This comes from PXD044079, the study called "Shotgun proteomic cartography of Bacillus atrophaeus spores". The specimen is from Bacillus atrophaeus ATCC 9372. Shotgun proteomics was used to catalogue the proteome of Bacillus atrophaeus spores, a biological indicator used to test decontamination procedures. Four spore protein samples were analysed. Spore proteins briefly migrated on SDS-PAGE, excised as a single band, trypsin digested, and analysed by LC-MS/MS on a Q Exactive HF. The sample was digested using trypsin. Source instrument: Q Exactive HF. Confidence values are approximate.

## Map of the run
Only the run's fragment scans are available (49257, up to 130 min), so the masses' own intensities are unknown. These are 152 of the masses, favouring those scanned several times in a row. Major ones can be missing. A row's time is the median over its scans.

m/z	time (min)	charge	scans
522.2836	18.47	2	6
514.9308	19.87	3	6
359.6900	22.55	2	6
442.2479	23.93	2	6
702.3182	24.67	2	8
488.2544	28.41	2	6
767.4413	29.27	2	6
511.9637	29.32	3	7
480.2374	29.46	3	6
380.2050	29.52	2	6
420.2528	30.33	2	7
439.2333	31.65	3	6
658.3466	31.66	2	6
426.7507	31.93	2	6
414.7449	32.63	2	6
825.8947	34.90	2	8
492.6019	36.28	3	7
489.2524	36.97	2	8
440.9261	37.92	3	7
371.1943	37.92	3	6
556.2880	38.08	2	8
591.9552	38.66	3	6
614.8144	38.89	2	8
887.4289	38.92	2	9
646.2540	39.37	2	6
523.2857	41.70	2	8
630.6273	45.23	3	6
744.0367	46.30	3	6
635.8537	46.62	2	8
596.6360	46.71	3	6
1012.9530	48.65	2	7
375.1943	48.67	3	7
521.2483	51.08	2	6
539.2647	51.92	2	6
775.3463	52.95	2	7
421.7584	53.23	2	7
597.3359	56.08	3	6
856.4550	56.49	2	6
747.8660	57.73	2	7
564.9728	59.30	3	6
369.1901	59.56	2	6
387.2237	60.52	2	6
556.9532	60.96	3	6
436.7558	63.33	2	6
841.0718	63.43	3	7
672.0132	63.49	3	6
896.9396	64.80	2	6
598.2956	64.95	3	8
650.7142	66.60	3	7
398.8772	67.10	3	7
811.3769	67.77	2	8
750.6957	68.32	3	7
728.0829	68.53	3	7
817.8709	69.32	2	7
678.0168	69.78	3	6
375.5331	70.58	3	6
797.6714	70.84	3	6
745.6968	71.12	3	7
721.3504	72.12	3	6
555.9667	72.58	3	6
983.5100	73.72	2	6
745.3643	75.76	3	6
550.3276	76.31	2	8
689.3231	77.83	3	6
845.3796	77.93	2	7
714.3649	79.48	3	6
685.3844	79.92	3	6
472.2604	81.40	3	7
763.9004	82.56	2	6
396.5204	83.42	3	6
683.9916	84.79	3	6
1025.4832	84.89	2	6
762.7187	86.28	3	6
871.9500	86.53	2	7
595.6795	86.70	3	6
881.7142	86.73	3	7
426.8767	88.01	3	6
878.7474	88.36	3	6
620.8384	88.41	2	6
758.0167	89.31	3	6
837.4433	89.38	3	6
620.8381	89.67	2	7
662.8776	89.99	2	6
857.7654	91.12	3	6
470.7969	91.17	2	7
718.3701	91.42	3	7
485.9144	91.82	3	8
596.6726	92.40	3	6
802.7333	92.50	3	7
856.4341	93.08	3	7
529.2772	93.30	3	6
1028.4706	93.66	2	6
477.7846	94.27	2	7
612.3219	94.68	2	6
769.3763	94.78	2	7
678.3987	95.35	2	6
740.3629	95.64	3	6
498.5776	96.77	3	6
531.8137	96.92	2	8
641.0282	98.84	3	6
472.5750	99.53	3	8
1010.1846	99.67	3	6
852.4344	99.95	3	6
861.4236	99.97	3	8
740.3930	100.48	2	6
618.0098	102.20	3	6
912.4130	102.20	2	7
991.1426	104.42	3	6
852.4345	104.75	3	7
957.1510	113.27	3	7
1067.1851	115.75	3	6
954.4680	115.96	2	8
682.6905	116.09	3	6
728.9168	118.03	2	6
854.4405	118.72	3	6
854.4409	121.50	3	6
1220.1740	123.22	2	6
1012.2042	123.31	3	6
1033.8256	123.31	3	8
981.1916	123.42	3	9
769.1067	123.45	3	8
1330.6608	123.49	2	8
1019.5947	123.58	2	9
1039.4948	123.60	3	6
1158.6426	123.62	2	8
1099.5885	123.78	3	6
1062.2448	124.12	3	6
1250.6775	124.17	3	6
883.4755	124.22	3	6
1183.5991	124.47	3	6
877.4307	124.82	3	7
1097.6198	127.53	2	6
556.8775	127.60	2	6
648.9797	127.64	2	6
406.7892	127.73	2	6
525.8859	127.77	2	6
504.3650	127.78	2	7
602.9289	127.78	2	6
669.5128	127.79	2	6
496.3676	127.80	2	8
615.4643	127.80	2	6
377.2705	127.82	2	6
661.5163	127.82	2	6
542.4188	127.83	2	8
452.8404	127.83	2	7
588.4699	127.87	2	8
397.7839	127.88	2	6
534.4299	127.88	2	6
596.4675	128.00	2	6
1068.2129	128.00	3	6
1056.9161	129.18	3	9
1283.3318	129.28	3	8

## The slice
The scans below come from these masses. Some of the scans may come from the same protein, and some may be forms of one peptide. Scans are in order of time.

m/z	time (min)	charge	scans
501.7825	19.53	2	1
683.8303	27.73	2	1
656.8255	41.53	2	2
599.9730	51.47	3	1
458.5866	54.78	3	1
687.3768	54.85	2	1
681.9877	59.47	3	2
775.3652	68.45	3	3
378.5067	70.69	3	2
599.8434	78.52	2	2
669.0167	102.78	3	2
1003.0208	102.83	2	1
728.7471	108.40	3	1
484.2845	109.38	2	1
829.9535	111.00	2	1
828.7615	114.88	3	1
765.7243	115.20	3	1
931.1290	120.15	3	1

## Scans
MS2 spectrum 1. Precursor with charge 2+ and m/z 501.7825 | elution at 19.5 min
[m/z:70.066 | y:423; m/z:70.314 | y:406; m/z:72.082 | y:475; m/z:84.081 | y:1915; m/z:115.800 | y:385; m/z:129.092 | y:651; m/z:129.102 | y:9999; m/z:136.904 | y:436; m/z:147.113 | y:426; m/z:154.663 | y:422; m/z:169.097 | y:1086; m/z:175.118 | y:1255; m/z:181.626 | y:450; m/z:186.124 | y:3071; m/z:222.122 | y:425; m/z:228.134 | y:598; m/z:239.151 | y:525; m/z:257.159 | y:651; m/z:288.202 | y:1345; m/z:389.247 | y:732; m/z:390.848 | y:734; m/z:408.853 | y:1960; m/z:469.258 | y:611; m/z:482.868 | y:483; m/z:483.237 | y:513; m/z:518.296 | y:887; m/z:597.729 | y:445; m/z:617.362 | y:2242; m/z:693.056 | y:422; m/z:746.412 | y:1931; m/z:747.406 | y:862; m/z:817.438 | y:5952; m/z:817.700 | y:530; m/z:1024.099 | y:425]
Peak labels: 175.118 is y1, 288.202 is y2, 389.247 is y3, 518.296 is y4, 617.362 is y5, 746.412 is y6, 817.438 is y7, 186.124 is b2, 257.159 is b3, 169.097 is b2-NH3, 239.151 is b3-H2O, 72.082 is immonium V, 84.081 is immonium K-NH3
Top hit: GKAEVETIR
Match confidence: almost certain, 99%

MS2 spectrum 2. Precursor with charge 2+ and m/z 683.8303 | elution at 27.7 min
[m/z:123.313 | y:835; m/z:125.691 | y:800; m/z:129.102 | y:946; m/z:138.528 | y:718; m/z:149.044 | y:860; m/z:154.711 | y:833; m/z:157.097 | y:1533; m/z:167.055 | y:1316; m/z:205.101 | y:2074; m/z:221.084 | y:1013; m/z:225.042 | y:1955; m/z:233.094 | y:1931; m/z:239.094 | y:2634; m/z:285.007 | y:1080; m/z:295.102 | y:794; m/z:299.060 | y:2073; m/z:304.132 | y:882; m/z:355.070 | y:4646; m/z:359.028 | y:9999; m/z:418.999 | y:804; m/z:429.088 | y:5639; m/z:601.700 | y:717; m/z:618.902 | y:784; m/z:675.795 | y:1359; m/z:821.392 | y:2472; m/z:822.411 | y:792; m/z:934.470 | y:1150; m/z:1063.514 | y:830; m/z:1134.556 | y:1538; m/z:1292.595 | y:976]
Peak labels: 821.392 is y7, 934.470 is y8, 1063.514 is y9, 1134.556 is y10, 233.094 is b2, 304.132 is b3, 129.102 is y1-H2O, 205.101 is a2
Top hit: TMAELTSDEKNK
Match confidence: highly likely, 90%

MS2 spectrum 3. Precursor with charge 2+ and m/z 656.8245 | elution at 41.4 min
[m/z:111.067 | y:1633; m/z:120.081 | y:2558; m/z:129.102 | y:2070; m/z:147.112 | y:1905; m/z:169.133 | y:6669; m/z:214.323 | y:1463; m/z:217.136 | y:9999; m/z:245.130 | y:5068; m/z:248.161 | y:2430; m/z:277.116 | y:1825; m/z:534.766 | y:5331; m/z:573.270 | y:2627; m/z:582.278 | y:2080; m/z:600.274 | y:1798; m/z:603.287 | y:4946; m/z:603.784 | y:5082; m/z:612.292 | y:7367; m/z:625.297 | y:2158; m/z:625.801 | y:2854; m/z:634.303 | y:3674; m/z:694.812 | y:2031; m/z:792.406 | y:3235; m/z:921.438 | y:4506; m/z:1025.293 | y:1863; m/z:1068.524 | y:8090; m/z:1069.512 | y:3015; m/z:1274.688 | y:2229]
Peak labels: 147.112 is y1, 248.161 is y2, 792.406 is y7, 921.438 is y8, 1068.524 is y9, 534.766 is y9++, 600.274 is y10++, 245.130 is b2, 129.102 is y1-H2O, 217.136 is a2, 277.116 is FE internal, 120.081 is immonium F
Top hit: LMFETEKGETK
Match confidence: almost certain, 99%

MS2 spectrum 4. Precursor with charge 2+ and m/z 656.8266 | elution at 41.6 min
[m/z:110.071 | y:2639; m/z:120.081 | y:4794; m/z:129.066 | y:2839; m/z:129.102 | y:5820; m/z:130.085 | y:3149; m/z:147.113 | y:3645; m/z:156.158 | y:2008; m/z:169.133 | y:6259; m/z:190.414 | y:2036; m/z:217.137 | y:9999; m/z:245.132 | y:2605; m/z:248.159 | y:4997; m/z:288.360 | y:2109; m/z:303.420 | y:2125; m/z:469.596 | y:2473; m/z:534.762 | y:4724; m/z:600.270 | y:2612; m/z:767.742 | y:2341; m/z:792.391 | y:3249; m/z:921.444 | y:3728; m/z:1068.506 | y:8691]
The same precursor as scan 3 and at about the same time. The peaks in common include scan 3's b2, y1, y2, y7, y8, y9, y9++ and y10++.
Peak labels: 147.113 is y1, 248.159 is y2, 792.391 is y7, 921.444 is y8, 1068.506 is y9, 534.762 is y9++, 600.270 is y10++, 245.132 is b2, 129.102 is y1-H2O, 130.085 is y1-NH3, 217.137 is a2, 120.081 is immonium F
Top hit: LMFETEKGETK
Match confidence: highly likely, 90%

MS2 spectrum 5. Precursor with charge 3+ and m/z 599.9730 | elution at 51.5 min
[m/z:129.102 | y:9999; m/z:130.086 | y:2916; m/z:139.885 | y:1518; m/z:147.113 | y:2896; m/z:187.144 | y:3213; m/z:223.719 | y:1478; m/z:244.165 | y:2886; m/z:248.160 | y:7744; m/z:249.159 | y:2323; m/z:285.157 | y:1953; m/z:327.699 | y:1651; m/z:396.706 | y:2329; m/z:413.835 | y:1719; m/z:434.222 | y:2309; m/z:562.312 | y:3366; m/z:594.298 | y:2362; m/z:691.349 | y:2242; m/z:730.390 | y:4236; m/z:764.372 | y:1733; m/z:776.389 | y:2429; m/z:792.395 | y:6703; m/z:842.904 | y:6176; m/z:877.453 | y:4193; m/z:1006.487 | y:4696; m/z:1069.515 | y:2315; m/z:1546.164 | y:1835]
Relative to scan 4, the neutral mass is about 485.26 Da heavier. The peaks in common include scan 4's y1, y2 and y7. Shifted by that mass, divided by the ion's charge: that scan's b2 to 730.390 (b6 here), y10++ to 842.904 (y14++ here).
Peak labels: 147.113 is y1, 248.160 is y2, 434.222 is y4, 562.312 is y5, 691.349 is y6, 792.395 is y7, 396.706 is y7++, 842.904 is y14++, 730.390 is b6, 877.453 is b7, 1006.487 is b8, 129.102 is y1-H2O, 130.086 is y1-NH3, 187.144 is a2, 594.298 is precursor-NH3+++
Top hit: LTDRLMFETEKGETK
Match confidence: almost certain, 99%

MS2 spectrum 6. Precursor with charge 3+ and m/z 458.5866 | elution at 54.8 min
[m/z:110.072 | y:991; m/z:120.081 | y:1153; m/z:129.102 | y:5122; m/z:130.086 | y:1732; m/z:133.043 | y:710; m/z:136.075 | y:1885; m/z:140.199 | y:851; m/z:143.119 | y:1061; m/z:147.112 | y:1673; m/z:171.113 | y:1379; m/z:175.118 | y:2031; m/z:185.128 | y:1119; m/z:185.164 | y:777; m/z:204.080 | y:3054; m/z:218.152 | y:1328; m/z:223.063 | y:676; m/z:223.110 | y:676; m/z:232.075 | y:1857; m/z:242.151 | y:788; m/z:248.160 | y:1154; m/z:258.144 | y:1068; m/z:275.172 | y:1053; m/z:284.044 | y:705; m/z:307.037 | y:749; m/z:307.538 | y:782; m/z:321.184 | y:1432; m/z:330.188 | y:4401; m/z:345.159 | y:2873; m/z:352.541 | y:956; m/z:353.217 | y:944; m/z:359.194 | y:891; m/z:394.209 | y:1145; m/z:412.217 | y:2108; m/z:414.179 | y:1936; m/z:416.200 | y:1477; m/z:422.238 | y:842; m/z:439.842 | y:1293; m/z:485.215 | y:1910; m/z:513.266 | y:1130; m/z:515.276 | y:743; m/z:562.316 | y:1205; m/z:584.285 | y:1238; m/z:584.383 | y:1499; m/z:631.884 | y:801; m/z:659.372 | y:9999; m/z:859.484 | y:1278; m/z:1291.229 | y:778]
Peak labels: 147.112 is y1, 248.160 is y2, 562.316 is y5, 659.372 is y6, 330.188 is y6++, 859.484 is y8, 232.075 is b2, 345.159 is b3, 416.200 is b4, 129.102 is y1-H2O, 130.086 is y1-NH3, 359.194 is y3-H2O, 321.184 is y6-H2O++, 584.285 is b6-H2O, 133.043 is a1, 204.080 is a2, 143.119 is AV-CO internal, 171.113 is AV internal, 185.128 is AL internal, 258.144 is KE internal, 412.217 is PGKE internal, 513.266 is PGKET internal
Top hit: C(cam)ALAVSIPGKETK
Match confidence: almost certain, 99%

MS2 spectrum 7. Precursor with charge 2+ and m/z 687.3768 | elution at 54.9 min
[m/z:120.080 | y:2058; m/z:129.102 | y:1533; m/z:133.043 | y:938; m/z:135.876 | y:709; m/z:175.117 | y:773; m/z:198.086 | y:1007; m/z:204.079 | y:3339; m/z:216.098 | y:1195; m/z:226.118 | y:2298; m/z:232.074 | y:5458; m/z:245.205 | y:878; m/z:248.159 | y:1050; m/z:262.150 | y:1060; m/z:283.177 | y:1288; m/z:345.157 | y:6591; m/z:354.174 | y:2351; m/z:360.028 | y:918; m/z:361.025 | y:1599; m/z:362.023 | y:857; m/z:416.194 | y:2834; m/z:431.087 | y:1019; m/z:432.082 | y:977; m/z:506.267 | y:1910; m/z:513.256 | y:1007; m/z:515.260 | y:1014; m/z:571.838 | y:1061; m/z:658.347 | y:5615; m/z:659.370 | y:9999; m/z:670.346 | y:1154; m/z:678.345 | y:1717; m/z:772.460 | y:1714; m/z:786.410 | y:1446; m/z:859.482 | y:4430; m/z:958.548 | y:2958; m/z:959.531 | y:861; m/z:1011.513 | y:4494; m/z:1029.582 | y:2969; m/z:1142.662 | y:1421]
Same neutral mass as scan 6, in a different charge state and at about the same time. Recurring here: that scan's b2, b3, b4, y2, y6 and y8.
Peak labels: 248.159 is y2, 659.370 is y6, 772.460 is y7, 859.482 is y8, 958.548 is y9, 1029.582 is y10, 1142.662 is y11, 571.838 is y11++, 232.074 is b2, 345.157 is b3, 416.194 is b4, 515.260 is b5, 129.102 is y1-H2O, 133.043 is a1, 204.079 is a2
Top hit: C(cam)ALAVSIPGKETK
Match confidence: almost certain, 99%

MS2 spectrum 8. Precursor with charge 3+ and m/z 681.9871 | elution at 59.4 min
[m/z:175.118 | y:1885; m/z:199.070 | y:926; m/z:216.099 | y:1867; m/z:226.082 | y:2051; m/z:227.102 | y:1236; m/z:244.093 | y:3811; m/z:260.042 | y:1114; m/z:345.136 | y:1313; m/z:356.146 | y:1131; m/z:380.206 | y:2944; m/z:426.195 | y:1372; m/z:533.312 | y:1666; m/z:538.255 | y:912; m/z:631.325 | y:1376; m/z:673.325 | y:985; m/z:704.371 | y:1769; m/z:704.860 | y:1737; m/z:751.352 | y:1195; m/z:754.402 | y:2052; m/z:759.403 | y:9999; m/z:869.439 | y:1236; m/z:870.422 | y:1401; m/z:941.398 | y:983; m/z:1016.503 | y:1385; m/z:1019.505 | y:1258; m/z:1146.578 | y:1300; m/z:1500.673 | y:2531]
Peak labels: 533.312 is y4, 759.403 is y6, 380.206 is y6++, 1016.503 is y8, 1500.673 is y12, 244.093 is b2, 345.136 is b3, 226.082 is b2-H2O, 216.099 is a2, 227.102 is PE internal, 356.146 is PEE internal
Top hit: NETAKPEEEEQPEWSLK
Match confidence: highly likely, 90%

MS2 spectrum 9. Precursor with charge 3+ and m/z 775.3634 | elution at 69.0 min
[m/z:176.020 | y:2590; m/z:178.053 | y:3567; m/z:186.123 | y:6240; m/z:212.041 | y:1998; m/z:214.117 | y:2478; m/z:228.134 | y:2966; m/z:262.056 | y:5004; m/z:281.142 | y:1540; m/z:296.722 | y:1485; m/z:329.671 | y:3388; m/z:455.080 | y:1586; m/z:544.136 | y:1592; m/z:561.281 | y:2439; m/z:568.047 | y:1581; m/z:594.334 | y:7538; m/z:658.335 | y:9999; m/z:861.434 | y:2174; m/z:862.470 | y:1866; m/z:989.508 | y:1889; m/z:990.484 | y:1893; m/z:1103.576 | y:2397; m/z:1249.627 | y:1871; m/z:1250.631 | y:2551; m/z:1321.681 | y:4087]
Peak labels: 561.281 is y5, 281.142 is y5++, 658.335 is y6, 329.671 is y6++, 214.117 is b2, 594.334 is y6-CH4SO, 990.484 is b9-H2O, 186.123 is a2
Top hit: NVLIEMHGNNGSIDGDPPAAM(ox)R
Match confidence: about even, 60%

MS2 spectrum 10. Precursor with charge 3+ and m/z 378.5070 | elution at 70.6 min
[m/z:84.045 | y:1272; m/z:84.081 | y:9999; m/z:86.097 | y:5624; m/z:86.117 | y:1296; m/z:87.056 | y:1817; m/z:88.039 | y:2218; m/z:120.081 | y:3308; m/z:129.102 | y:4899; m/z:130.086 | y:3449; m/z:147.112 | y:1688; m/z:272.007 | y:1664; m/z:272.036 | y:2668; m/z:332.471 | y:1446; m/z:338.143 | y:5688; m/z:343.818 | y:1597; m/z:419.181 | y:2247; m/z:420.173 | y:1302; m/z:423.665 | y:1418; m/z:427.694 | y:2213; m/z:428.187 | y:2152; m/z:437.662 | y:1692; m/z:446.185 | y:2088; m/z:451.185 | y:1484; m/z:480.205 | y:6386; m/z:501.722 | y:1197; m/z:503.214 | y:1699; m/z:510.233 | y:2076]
Peak labels: none
Top hit: none found

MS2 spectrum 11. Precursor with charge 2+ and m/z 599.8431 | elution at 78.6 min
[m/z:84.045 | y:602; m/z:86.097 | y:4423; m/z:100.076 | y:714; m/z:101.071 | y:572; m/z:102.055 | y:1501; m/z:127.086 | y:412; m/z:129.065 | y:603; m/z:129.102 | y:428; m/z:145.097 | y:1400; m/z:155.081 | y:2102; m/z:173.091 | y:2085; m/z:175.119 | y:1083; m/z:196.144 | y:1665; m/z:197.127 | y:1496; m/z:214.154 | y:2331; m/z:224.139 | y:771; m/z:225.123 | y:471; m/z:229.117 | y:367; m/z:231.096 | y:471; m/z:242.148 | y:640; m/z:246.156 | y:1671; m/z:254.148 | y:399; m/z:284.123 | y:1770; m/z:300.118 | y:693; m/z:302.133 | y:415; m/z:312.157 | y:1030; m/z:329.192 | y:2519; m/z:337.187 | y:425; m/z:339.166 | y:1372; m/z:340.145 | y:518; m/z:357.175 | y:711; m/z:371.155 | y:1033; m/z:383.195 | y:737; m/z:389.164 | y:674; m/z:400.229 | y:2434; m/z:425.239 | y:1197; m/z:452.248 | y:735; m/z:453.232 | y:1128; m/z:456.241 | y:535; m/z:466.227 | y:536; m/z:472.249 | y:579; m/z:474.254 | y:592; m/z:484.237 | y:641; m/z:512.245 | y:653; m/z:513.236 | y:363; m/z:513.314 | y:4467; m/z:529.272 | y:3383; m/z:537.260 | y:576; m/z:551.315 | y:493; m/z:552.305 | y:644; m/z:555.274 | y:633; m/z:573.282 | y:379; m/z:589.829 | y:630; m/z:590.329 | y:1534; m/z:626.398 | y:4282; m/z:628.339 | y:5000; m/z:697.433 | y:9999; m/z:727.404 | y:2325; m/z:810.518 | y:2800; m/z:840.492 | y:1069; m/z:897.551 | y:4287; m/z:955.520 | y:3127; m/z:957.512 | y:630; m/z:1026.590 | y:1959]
Peak labels: 175.119 is y1, 329.192 is y3, 400.229 is y4, 513.314 is y5, 626.398 is y6, 697.433 is y7, 810.518 is y8, 897.551 is y9, 1026.590 is y10, 173.091 is b2, 302.133 is b3, 389.164 is b4, 573.282 is b6, 155.081 is b2-H2O, 284.123 is b3-H2O, 371.155 is b4-H2O, 484.237 is b5-H2O, 555.274 is b6-H2O, 145.097 is a2, 101.071 is AG-CO internal, 129.065 is AG internal, 231.096 is TE internal, 84.045 is immonium E-H2O, 86.097 is immonium L/I, 102.055 is immonium E
Top hit: ATESLAIIAGPR
Match confidence: almost certain, 99%
Probably co-isolated: QIDLVVGPEAR (2+), giving 242.148 is b2, 246.156 is y2, 357.175 is b3, 472.249 is y4, 529.272 is y5, 628.339 is y6, 727.404 is y7, 840.492 is y8, 955.520 is y9

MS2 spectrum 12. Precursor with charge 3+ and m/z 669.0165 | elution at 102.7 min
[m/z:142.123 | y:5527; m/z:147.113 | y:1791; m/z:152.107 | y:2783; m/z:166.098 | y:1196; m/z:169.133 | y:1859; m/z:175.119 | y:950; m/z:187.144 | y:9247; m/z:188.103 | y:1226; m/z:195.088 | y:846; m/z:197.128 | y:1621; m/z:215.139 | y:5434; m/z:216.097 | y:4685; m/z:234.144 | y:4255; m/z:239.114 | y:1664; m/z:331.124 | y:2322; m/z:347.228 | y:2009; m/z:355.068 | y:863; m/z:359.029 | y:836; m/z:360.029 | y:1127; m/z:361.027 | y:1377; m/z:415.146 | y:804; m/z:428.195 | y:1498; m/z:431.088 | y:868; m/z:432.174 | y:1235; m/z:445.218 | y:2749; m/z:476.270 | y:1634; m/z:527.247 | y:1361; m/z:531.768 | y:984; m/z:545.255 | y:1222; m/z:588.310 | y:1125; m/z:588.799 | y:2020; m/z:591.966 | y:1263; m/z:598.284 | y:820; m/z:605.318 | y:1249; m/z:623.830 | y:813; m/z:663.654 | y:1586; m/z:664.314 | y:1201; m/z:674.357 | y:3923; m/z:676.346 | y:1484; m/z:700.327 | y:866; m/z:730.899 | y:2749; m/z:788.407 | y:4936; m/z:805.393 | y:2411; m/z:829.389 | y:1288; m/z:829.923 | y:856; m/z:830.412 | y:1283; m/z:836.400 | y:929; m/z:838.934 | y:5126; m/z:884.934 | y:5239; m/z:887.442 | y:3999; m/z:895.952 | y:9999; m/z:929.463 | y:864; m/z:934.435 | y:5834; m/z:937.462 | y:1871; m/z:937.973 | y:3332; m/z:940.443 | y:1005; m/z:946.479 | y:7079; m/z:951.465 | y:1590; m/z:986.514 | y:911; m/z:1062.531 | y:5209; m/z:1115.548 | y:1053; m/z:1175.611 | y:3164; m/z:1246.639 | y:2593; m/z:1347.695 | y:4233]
Peak labels: 147.113 is y1, 234.144 is y2, 347.228 is y3, 476.270 is y4, 605.318 is y5, 676.346 is y6, 805.393 is y7, 934.435 is y8, 1062.531 is y9, 531.768 is y9++, 1175.611 is y10, 588.310 is y10++, 1246.639 is y11, 623.830 is y11++, 1347.695 is y12, 674.357 is y12++, 730.899 is y13++, 788.407 is y14++, 838.934 is y15++, 895.952 is y16++, 946.479 is y17++, 215.139 is b2, 545.255 is b5, 887.442 is y16-NH3++, 937.462 is y17-H2O++, 937.973 is y17-NH3++, 197.128 is b2-H2O, 527.247 is b5-H2O, 187.144 is a2, 188.103 is TN-CO internal, 216.097 is TN internal, 331.124 is NTD internal, 432.174 is TNTD internal
Top hit: LTNTDITALKEEAEELSK
Match confidence: almost certain, 99%

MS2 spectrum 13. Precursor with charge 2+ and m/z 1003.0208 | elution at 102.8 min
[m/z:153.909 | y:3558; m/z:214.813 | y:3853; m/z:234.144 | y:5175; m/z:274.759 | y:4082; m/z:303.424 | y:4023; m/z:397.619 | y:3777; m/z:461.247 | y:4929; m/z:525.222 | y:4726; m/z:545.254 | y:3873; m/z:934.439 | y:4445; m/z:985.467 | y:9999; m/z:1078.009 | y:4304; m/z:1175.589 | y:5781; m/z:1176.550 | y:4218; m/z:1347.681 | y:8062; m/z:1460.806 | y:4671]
Same neutral mass as scan 12, in a different charge state and at about the same time. Shared peaks include that scan's b5, y2, y8 and y12.
Peak labels: 234.144 is y2, 934.439 is y8, 1347.681 is y12, 1460.806 is y13, 545.254 is b5
Top hit: LTNTDITALKEEAEELSK
Match confidence: about even, 60%

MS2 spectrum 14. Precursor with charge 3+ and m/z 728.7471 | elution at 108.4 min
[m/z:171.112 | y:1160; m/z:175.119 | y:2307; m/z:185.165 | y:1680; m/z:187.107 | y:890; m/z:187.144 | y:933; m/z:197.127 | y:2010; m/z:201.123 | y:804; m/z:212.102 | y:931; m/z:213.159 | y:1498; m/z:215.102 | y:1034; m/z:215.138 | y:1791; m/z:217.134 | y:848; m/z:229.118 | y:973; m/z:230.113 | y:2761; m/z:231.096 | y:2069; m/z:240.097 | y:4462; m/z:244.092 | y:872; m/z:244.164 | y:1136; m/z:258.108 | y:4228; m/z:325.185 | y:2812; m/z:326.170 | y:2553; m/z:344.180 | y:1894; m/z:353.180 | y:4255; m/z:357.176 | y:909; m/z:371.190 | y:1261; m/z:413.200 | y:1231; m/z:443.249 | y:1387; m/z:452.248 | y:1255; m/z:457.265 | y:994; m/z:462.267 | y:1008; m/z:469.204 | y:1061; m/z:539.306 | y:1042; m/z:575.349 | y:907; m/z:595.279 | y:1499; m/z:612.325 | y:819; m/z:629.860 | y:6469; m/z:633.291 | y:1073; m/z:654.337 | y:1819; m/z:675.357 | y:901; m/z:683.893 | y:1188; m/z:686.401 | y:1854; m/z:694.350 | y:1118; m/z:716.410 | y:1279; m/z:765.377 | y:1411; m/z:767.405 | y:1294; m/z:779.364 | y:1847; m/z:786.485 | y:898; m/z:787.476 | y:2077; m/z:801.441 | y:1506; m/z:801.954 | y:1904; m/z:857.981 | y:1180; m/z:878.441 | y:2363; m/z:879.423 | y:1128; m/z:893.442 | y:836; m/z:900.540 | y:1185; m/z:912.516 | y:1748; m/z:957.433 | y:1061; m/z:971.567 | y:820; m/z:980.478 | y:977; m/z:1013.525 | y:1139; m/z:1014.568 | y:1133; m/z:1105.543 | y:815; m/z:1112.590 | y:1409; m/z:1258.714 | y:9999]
Peak labels: 786.485 is y7, 1258.714 is y11, 629.860 is y11++, 686.401 is y12++, 801.441 is y14++, 857.981 is y15++, 258.108 is b2, 371.190 is b3, 240.097 is b2-H2O, 353.180 is b3-H2O, 452.248 is b4-H2O, 230.113 is a2, 326.170 is ITE-H2O internal, 344.180 is ITE internal, 443.249 is VITE internal, 457.265 is ITEI internal
Top hit: EQIVITEIPFEVNKANLVK
Match confidence: highly likely, 90%

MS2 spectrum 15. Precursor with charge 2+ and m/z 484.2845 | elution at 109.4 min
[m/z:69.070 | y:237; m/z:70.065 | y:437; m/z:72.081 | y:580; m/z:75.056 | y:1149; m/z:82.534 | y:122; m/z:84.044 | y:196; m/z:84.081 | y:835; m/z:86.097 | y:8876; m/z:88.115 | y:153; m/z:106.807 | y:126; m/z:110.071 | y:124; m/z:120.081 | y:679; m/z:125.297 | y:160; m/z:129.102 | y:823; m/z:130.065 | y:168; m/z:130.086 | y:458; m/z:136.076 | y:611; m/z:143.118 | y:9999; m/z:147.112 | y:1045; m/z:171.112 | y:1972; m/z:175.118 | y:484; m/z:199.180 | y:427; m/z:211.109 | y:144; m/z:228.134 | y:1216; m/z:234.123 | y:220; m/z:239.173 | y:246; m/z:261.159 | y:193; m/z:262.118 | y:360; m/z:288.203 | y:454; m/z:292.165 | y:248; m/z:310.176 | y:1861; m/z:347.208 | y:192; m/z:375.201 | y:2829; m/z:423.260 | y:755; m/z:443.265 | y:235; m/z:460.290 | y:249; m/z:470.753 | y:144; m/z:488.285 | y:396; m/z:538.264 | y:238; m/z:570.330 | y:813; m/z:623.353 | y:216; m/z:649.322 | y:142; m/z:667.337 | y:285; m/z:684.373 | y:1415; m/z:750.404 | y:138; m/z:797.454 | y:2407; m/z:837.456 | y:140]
Peak labels: 147.112 is y1, 310.176 is y2, 423.260 is y3, 570.330 is y4, 684.373 is y5, 797.454 is y6, 171.112 is b2, 129.102 is y1-H2O, 130.086 is y1-NH3, 292.165 is y2-H2O, 143.118 is a2, 228.134 is LN internal, 234.123 is NF-CO internal, 261.159 is FL internal, 262.118 is NF internal, 375.201 is LNF internal, 488.285 is ILNF internal, 538.264 is NFLY internal, 84.081 is immonium K-NH3, 86.097 is immonium L/I, 120.081 is immonium F, 136.076 is immonium Y
Top hit: GILNFLYK
Match confidence: almost certain, 99%

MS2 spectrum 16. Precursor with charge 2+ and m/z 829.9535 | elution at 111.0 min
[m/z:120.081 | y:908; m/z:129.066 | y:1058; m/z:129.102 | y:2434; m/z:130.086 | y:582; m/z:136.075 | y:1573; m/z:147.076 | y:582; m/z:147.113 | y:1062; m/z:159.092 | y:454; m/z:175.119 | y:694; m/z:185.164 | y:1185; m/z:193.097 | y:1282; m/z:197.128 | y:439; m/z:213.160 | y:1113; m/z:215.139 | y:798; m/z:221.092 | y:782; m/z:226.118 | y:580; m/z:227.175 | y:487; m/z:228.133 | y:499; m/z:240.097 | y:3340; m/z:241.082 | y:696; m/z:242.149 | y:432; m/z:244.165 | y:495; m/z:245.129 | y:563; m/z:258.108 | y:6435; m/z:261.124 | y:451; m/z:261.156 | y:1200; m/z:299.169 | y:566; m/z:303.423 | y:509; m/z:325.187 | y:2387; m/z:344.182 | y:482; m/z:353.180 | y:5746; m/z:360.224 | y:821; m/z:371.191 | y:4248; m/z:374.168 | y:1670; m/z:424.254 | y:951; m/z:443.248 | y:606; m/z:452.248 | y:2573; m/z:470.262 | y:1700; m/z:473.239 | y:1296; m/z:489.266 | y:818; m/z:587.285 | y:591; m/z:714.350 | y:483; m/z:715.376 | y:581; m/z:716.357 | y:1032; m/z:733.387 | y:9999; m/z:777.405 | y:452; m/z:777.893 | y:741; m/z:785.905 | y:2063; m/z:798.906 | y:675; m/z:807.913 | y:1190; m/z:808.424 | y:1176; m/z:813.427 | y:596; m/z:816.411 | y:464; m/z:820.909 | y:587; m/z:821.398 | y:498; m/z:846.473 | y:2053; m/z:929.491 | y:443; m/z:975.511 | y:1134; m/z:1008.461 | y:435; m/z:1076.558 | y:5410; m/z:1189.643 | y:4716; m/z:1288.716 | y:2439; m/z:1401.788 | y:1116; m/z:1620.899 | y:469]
Against scan 14, the neutral mass is about 525.33 Da lighter. The peaks in common include that scan's b2 and b3. Moved by the same mass: scan 14's y7 to 261.156 (y2 here), y11 to 733.387 (y6 here).
Peak labels: 147.113 is y1, 261.156 is y2, 360.224 is y3, 489.266 is y4, 733.387 is y6, 846.473 is y7, 975.511 is y8, 1076.558 is y9, 1189.643 is y10, 1288.716 is y11, 1401.788 is y12, 258.108 is b2, 371.191 is b3, 470.262 is b4, 813.427 is b7, 129.102 is y1-H2O, 130.086 is y1-NH3, 715.376 is y6-H2O, 716.357 is y6-NH3, 240.097 is b2-H2O, 241.082 is b2-NH3, 353.180 is b3-H2O, 452.248 is b4-H2O, 185.164 is IV-CO internal, 197.128 is IT-H2O internal, 213.160 is IV internal, 215.139 is IT internal, 242.149 is QI internal, 245.129 is PF internal, 344.182 is ITE internal, 374.168 is PFE internal, 443.248 is VITE internal, 473.239 is PFEV internal, 587.285 is PFEVN internal, 120.081 is immonium F
Top hit: EQIVITEIPFEVNK
Match confidence: almost certain, 99%

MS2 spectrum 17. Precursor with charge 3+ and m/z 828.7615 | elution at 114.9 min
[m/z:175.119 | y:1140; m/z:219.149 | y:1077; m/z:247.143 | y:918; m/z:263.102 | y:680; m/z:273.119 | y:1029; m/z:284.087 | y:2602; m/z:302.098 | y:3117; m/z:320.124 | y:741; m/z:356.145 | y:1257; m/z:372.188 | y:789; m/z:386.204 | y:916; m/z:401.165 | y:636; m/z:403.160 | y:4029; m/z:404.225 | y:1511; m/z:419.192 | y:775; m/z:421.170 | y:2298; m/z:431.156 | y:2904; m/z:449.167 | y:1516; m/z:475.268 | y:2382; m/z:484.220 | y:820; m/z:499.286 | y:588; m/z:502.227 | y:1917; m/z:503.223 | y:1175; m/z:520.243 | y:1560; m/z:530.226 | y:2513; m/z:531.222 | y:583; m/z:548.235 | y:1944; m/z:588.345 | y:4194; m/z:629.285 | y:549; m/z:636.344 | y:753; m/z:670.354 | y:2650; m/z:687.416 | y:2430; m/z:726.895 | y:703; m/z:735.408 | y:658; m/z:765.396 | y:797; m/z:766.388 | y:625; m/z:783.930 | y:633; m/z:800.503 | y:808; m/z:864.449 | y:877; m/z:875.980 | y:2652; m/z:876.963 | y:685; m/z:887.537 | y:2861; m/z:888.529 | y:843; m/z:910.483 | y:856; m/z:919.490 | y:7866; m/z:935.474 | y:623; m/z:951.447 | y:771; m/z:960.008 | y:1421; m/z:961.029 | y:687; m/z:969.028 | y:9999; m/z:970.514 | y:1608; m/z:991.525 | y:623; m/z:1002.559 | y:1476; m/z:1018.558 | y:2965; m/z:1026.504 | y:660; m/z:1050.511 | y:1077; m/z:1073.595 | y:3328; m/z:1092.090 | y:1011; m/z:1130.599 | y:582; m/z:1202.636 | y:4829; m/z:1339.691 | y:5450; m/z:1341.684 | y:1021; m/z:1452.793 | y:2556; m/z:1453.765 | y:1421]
Peak labels: 175.119 is y1, 404.225 is y3, 475.268 is y4, 588.345 is y5, 687.416 is y6, 800.503 is y7, 887.537 is y8, 1002.559 is y9, 1073.595 is y10, 1202.636 is y11, 1339.691 is y12, 670.354 is y12++, 1452.793 is y13, 726.895 is y13++, 875.980 is y16++, 919.490 is y17++, 969.028 is y18++, 1018.558 is y19++, 1092.090 is y20++, 302.098 is b3, 449.167 is b4, 548.235 is b5, 910.483 is y17-H2O++, 960.008 is y18-H2O++, 284.087 is b3-H2O, 431.156 is b4-H2O, 530.226 is b5-H2O, 629.285 is b6-H2O, 421.170 is a4, 520.243 is a5, 219.149 is FV-CO internal, 247.143 is FV internal, 263.102 is DF internal, 273.119 is SGQ internal, 320.124 is GDF internal, 372.188 is VSGQ internal, 386.204 is SGQI internal, 419.192 is GDFV internal
Top hit: EGDFVVSGQILHEADSLVLATQR
Match confidence: almost certain, 99%

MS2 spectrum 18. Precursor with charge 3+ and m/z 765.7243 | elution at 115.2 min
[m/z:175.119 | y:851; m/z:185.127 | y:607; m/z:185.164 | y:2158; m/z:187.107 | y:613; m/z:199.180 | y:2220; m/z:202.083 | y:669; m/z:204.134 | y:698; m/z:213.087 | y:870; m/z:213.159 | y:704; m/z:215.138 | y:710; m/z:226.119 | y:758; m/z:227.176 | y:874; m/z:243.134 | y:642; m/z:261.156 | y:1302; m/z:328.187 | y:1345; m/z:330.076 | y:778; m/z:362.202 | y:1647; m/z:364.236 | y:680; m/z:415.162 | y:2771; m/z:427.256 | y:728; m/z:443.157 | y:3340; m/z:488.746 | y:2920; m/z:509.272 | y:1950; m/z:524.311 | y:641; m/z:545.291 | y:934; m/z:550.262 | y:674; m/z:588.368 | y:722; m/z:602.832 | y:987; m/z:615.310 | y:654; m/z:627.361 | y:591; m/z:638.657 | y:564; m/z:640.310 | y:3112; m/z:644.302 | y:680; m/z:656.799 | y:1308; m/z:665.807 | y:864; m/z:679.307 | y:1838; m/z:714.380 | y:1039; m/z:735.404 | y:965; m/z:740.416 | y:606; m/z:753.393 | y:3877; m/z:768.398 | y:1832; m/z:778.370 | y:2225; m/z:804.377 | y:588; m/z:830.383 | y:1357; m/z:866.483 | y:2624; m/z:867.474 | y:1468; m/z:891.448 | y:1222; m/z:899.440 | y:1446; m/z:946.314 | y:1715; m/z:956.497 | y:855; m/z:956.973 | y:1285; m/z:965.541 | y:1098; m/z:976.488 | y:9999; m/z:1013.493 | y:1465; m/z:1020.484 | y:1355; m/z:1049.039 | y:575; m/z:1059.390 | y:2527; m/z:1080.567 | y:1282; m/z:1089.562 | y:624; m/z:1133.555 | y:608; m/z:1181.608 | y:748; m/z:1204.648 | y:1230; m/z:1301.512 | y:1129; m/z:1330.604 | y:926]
Peak labels: 261.156 is y2, 362.202 is y3, 509.272 is y4, 640.310 is y5, 753.393 is y6, 866.483 is y7, 965.541 is y8, 1080.567 is y9, 1181.608 is y10, 227.176 is b2, 364.236 is b3, 768.398 is b6, 899.440 is b7, 1013.493 is b8, 1330.604 is b11, 665.807 is b11++, 656.799 is b11-H2O++, 199.180 is a2, 328.187 is DVL internal
Top hit: LLHQFEMNTTDVLLMFTNK
Match confidence: almost certain, 99%

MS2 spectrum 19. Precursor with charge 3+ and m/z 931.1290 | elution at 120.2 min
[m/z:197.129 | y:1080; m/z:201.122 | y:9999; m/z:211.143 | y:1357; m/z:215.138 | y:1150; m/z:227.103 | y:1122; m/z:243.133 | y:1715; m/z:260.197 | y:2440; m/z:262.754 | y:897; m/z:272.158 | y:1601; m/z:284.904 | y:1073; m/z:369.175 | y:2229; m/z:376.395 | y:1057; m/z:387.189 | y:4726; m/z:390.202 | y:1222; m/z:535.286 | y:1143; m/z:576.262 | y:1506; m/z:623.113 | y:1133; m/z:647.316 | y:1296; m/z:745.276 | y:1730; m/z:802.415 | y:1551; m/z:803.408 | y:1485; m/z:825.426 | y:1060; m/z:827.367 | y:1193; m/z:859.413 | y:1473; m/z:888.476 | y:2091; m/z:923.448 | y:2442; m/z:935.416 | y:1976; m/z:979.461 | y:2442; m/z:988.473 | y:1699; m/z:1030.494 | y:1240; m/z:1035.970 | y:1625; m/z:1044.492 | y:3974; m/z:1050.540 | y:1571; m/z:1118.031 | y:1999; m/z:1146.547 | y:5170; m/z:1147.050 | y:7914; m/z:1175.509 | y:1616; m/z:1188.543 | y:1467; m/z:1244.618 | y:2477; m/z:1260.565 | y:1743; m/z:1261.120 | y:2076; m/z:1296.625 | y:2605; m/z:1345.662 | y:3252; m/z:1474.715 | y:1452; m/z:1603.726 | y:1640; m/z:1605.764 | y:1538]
Peak labels: 260.197 is y2, 802.415 is y7, 1050.540 is y9, 1244.618 is y11, 1345.662 is y12, 1474.715 is y13, 1603.726 is y14, 923.448 is y16++, 1044.492 is y18++, 1118.031 is y19++, 1146.547 is y20++, 201.122 is b2, 272.158 is b3, 387.189 is b4, 979.461 is y17-NH3++, 1035.970 is y18-NH3++, 369.175 is b4-H2O, 215.138 is LE-CO internal, 243.133 is LE internal, 390.202 is FLE internal, 1147.050 is y20++ 13C
Top hit: SLADIGFLEEIEETGHTFEENAVLK
Match confidence: almost certain, 99%

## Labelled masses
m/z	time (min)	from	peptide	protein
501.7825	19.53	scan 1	GKAEVETIR	parC
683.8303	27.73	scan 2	TMAELTSDEKNK	dITP/XTP pyrophosphatase (A0ABM5LZL1)
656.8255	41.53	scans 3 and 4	LMFETEKGETK	parC
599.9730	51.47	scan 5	LTDRLMFETEKGETK	parC
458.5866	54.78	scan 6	C(cam)ALAVSIPGKETK	dITP/XTP pyrophosphatase (A0ABM5LZL1)
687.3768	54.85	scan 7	C(cam)ALAVSIPGKETK	dITP/XTP pyrophosphatase (A0ABM5LZL1)
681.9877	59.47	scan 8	NETAKPEEEEQPEWSLK	Ca(2+)/H(+) antiporter (A0ABM5LTV8)
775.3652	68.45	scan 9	NVLIEMHGNNGSIDGDPPAAM(ox)R (uncertain)	parC, if the peptide is right
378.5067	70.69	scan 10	no label	-
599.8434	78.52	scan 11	ATESLAIIAGPR	Ca(2+)/H(+) antiporter (A0ABM5LTV8)
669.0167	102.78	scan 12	LTNTDITALKEEAEELSK	parC
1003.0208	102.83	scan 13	LTNTDITALKEEAEELSK (uncertain)	parC, if the peptide is right
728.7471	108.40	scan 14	EQIVITEIPFEVNKANLVK	parC
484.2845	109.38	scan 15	GILNFLYK	parC
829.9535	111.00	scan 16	EQIVITEIPFEVNK	parC
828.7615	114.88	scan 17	EGDFVVSGQILHEADSLVLATQR	parC
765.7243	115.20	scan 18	LLHQFEMNTTDVLLMFTNK	parC
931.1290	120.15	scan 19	SLADIGFLEEIEETGHTFEENAVLK	dITP/XTP pyrophosphatase (A0ABM5LZL1)

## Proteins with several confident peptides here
- Scans 1, 3, 4, 5, 12, 14, 15, 16, 17 and 18: 9 peptides of DNA topoisomerase 4 subunit A (parC, A0ABN3ZB44). These scans cover residues 243-251, 255-273, 313-320, 430-447, 539-557, 690-712 and 754-768 of its 806 residues. Scans 9 and 13 may belong here too.
- Scans 2, 6, 7 and 19: 3 peptides of dITP/XTP pyrophosphatase (BATR1942_11945, A0ABM5LZL1). These scans cover residues 30-54, 121-133 and 167-178 of its 195 residues.
- Scans 8 and 11: 2 peptides of Ca(2+)/H(+) antiporter (BATR1942_01570, A0ABM5LTV8). These scans cover residues 47-58 and 189-205 of its 352 residues.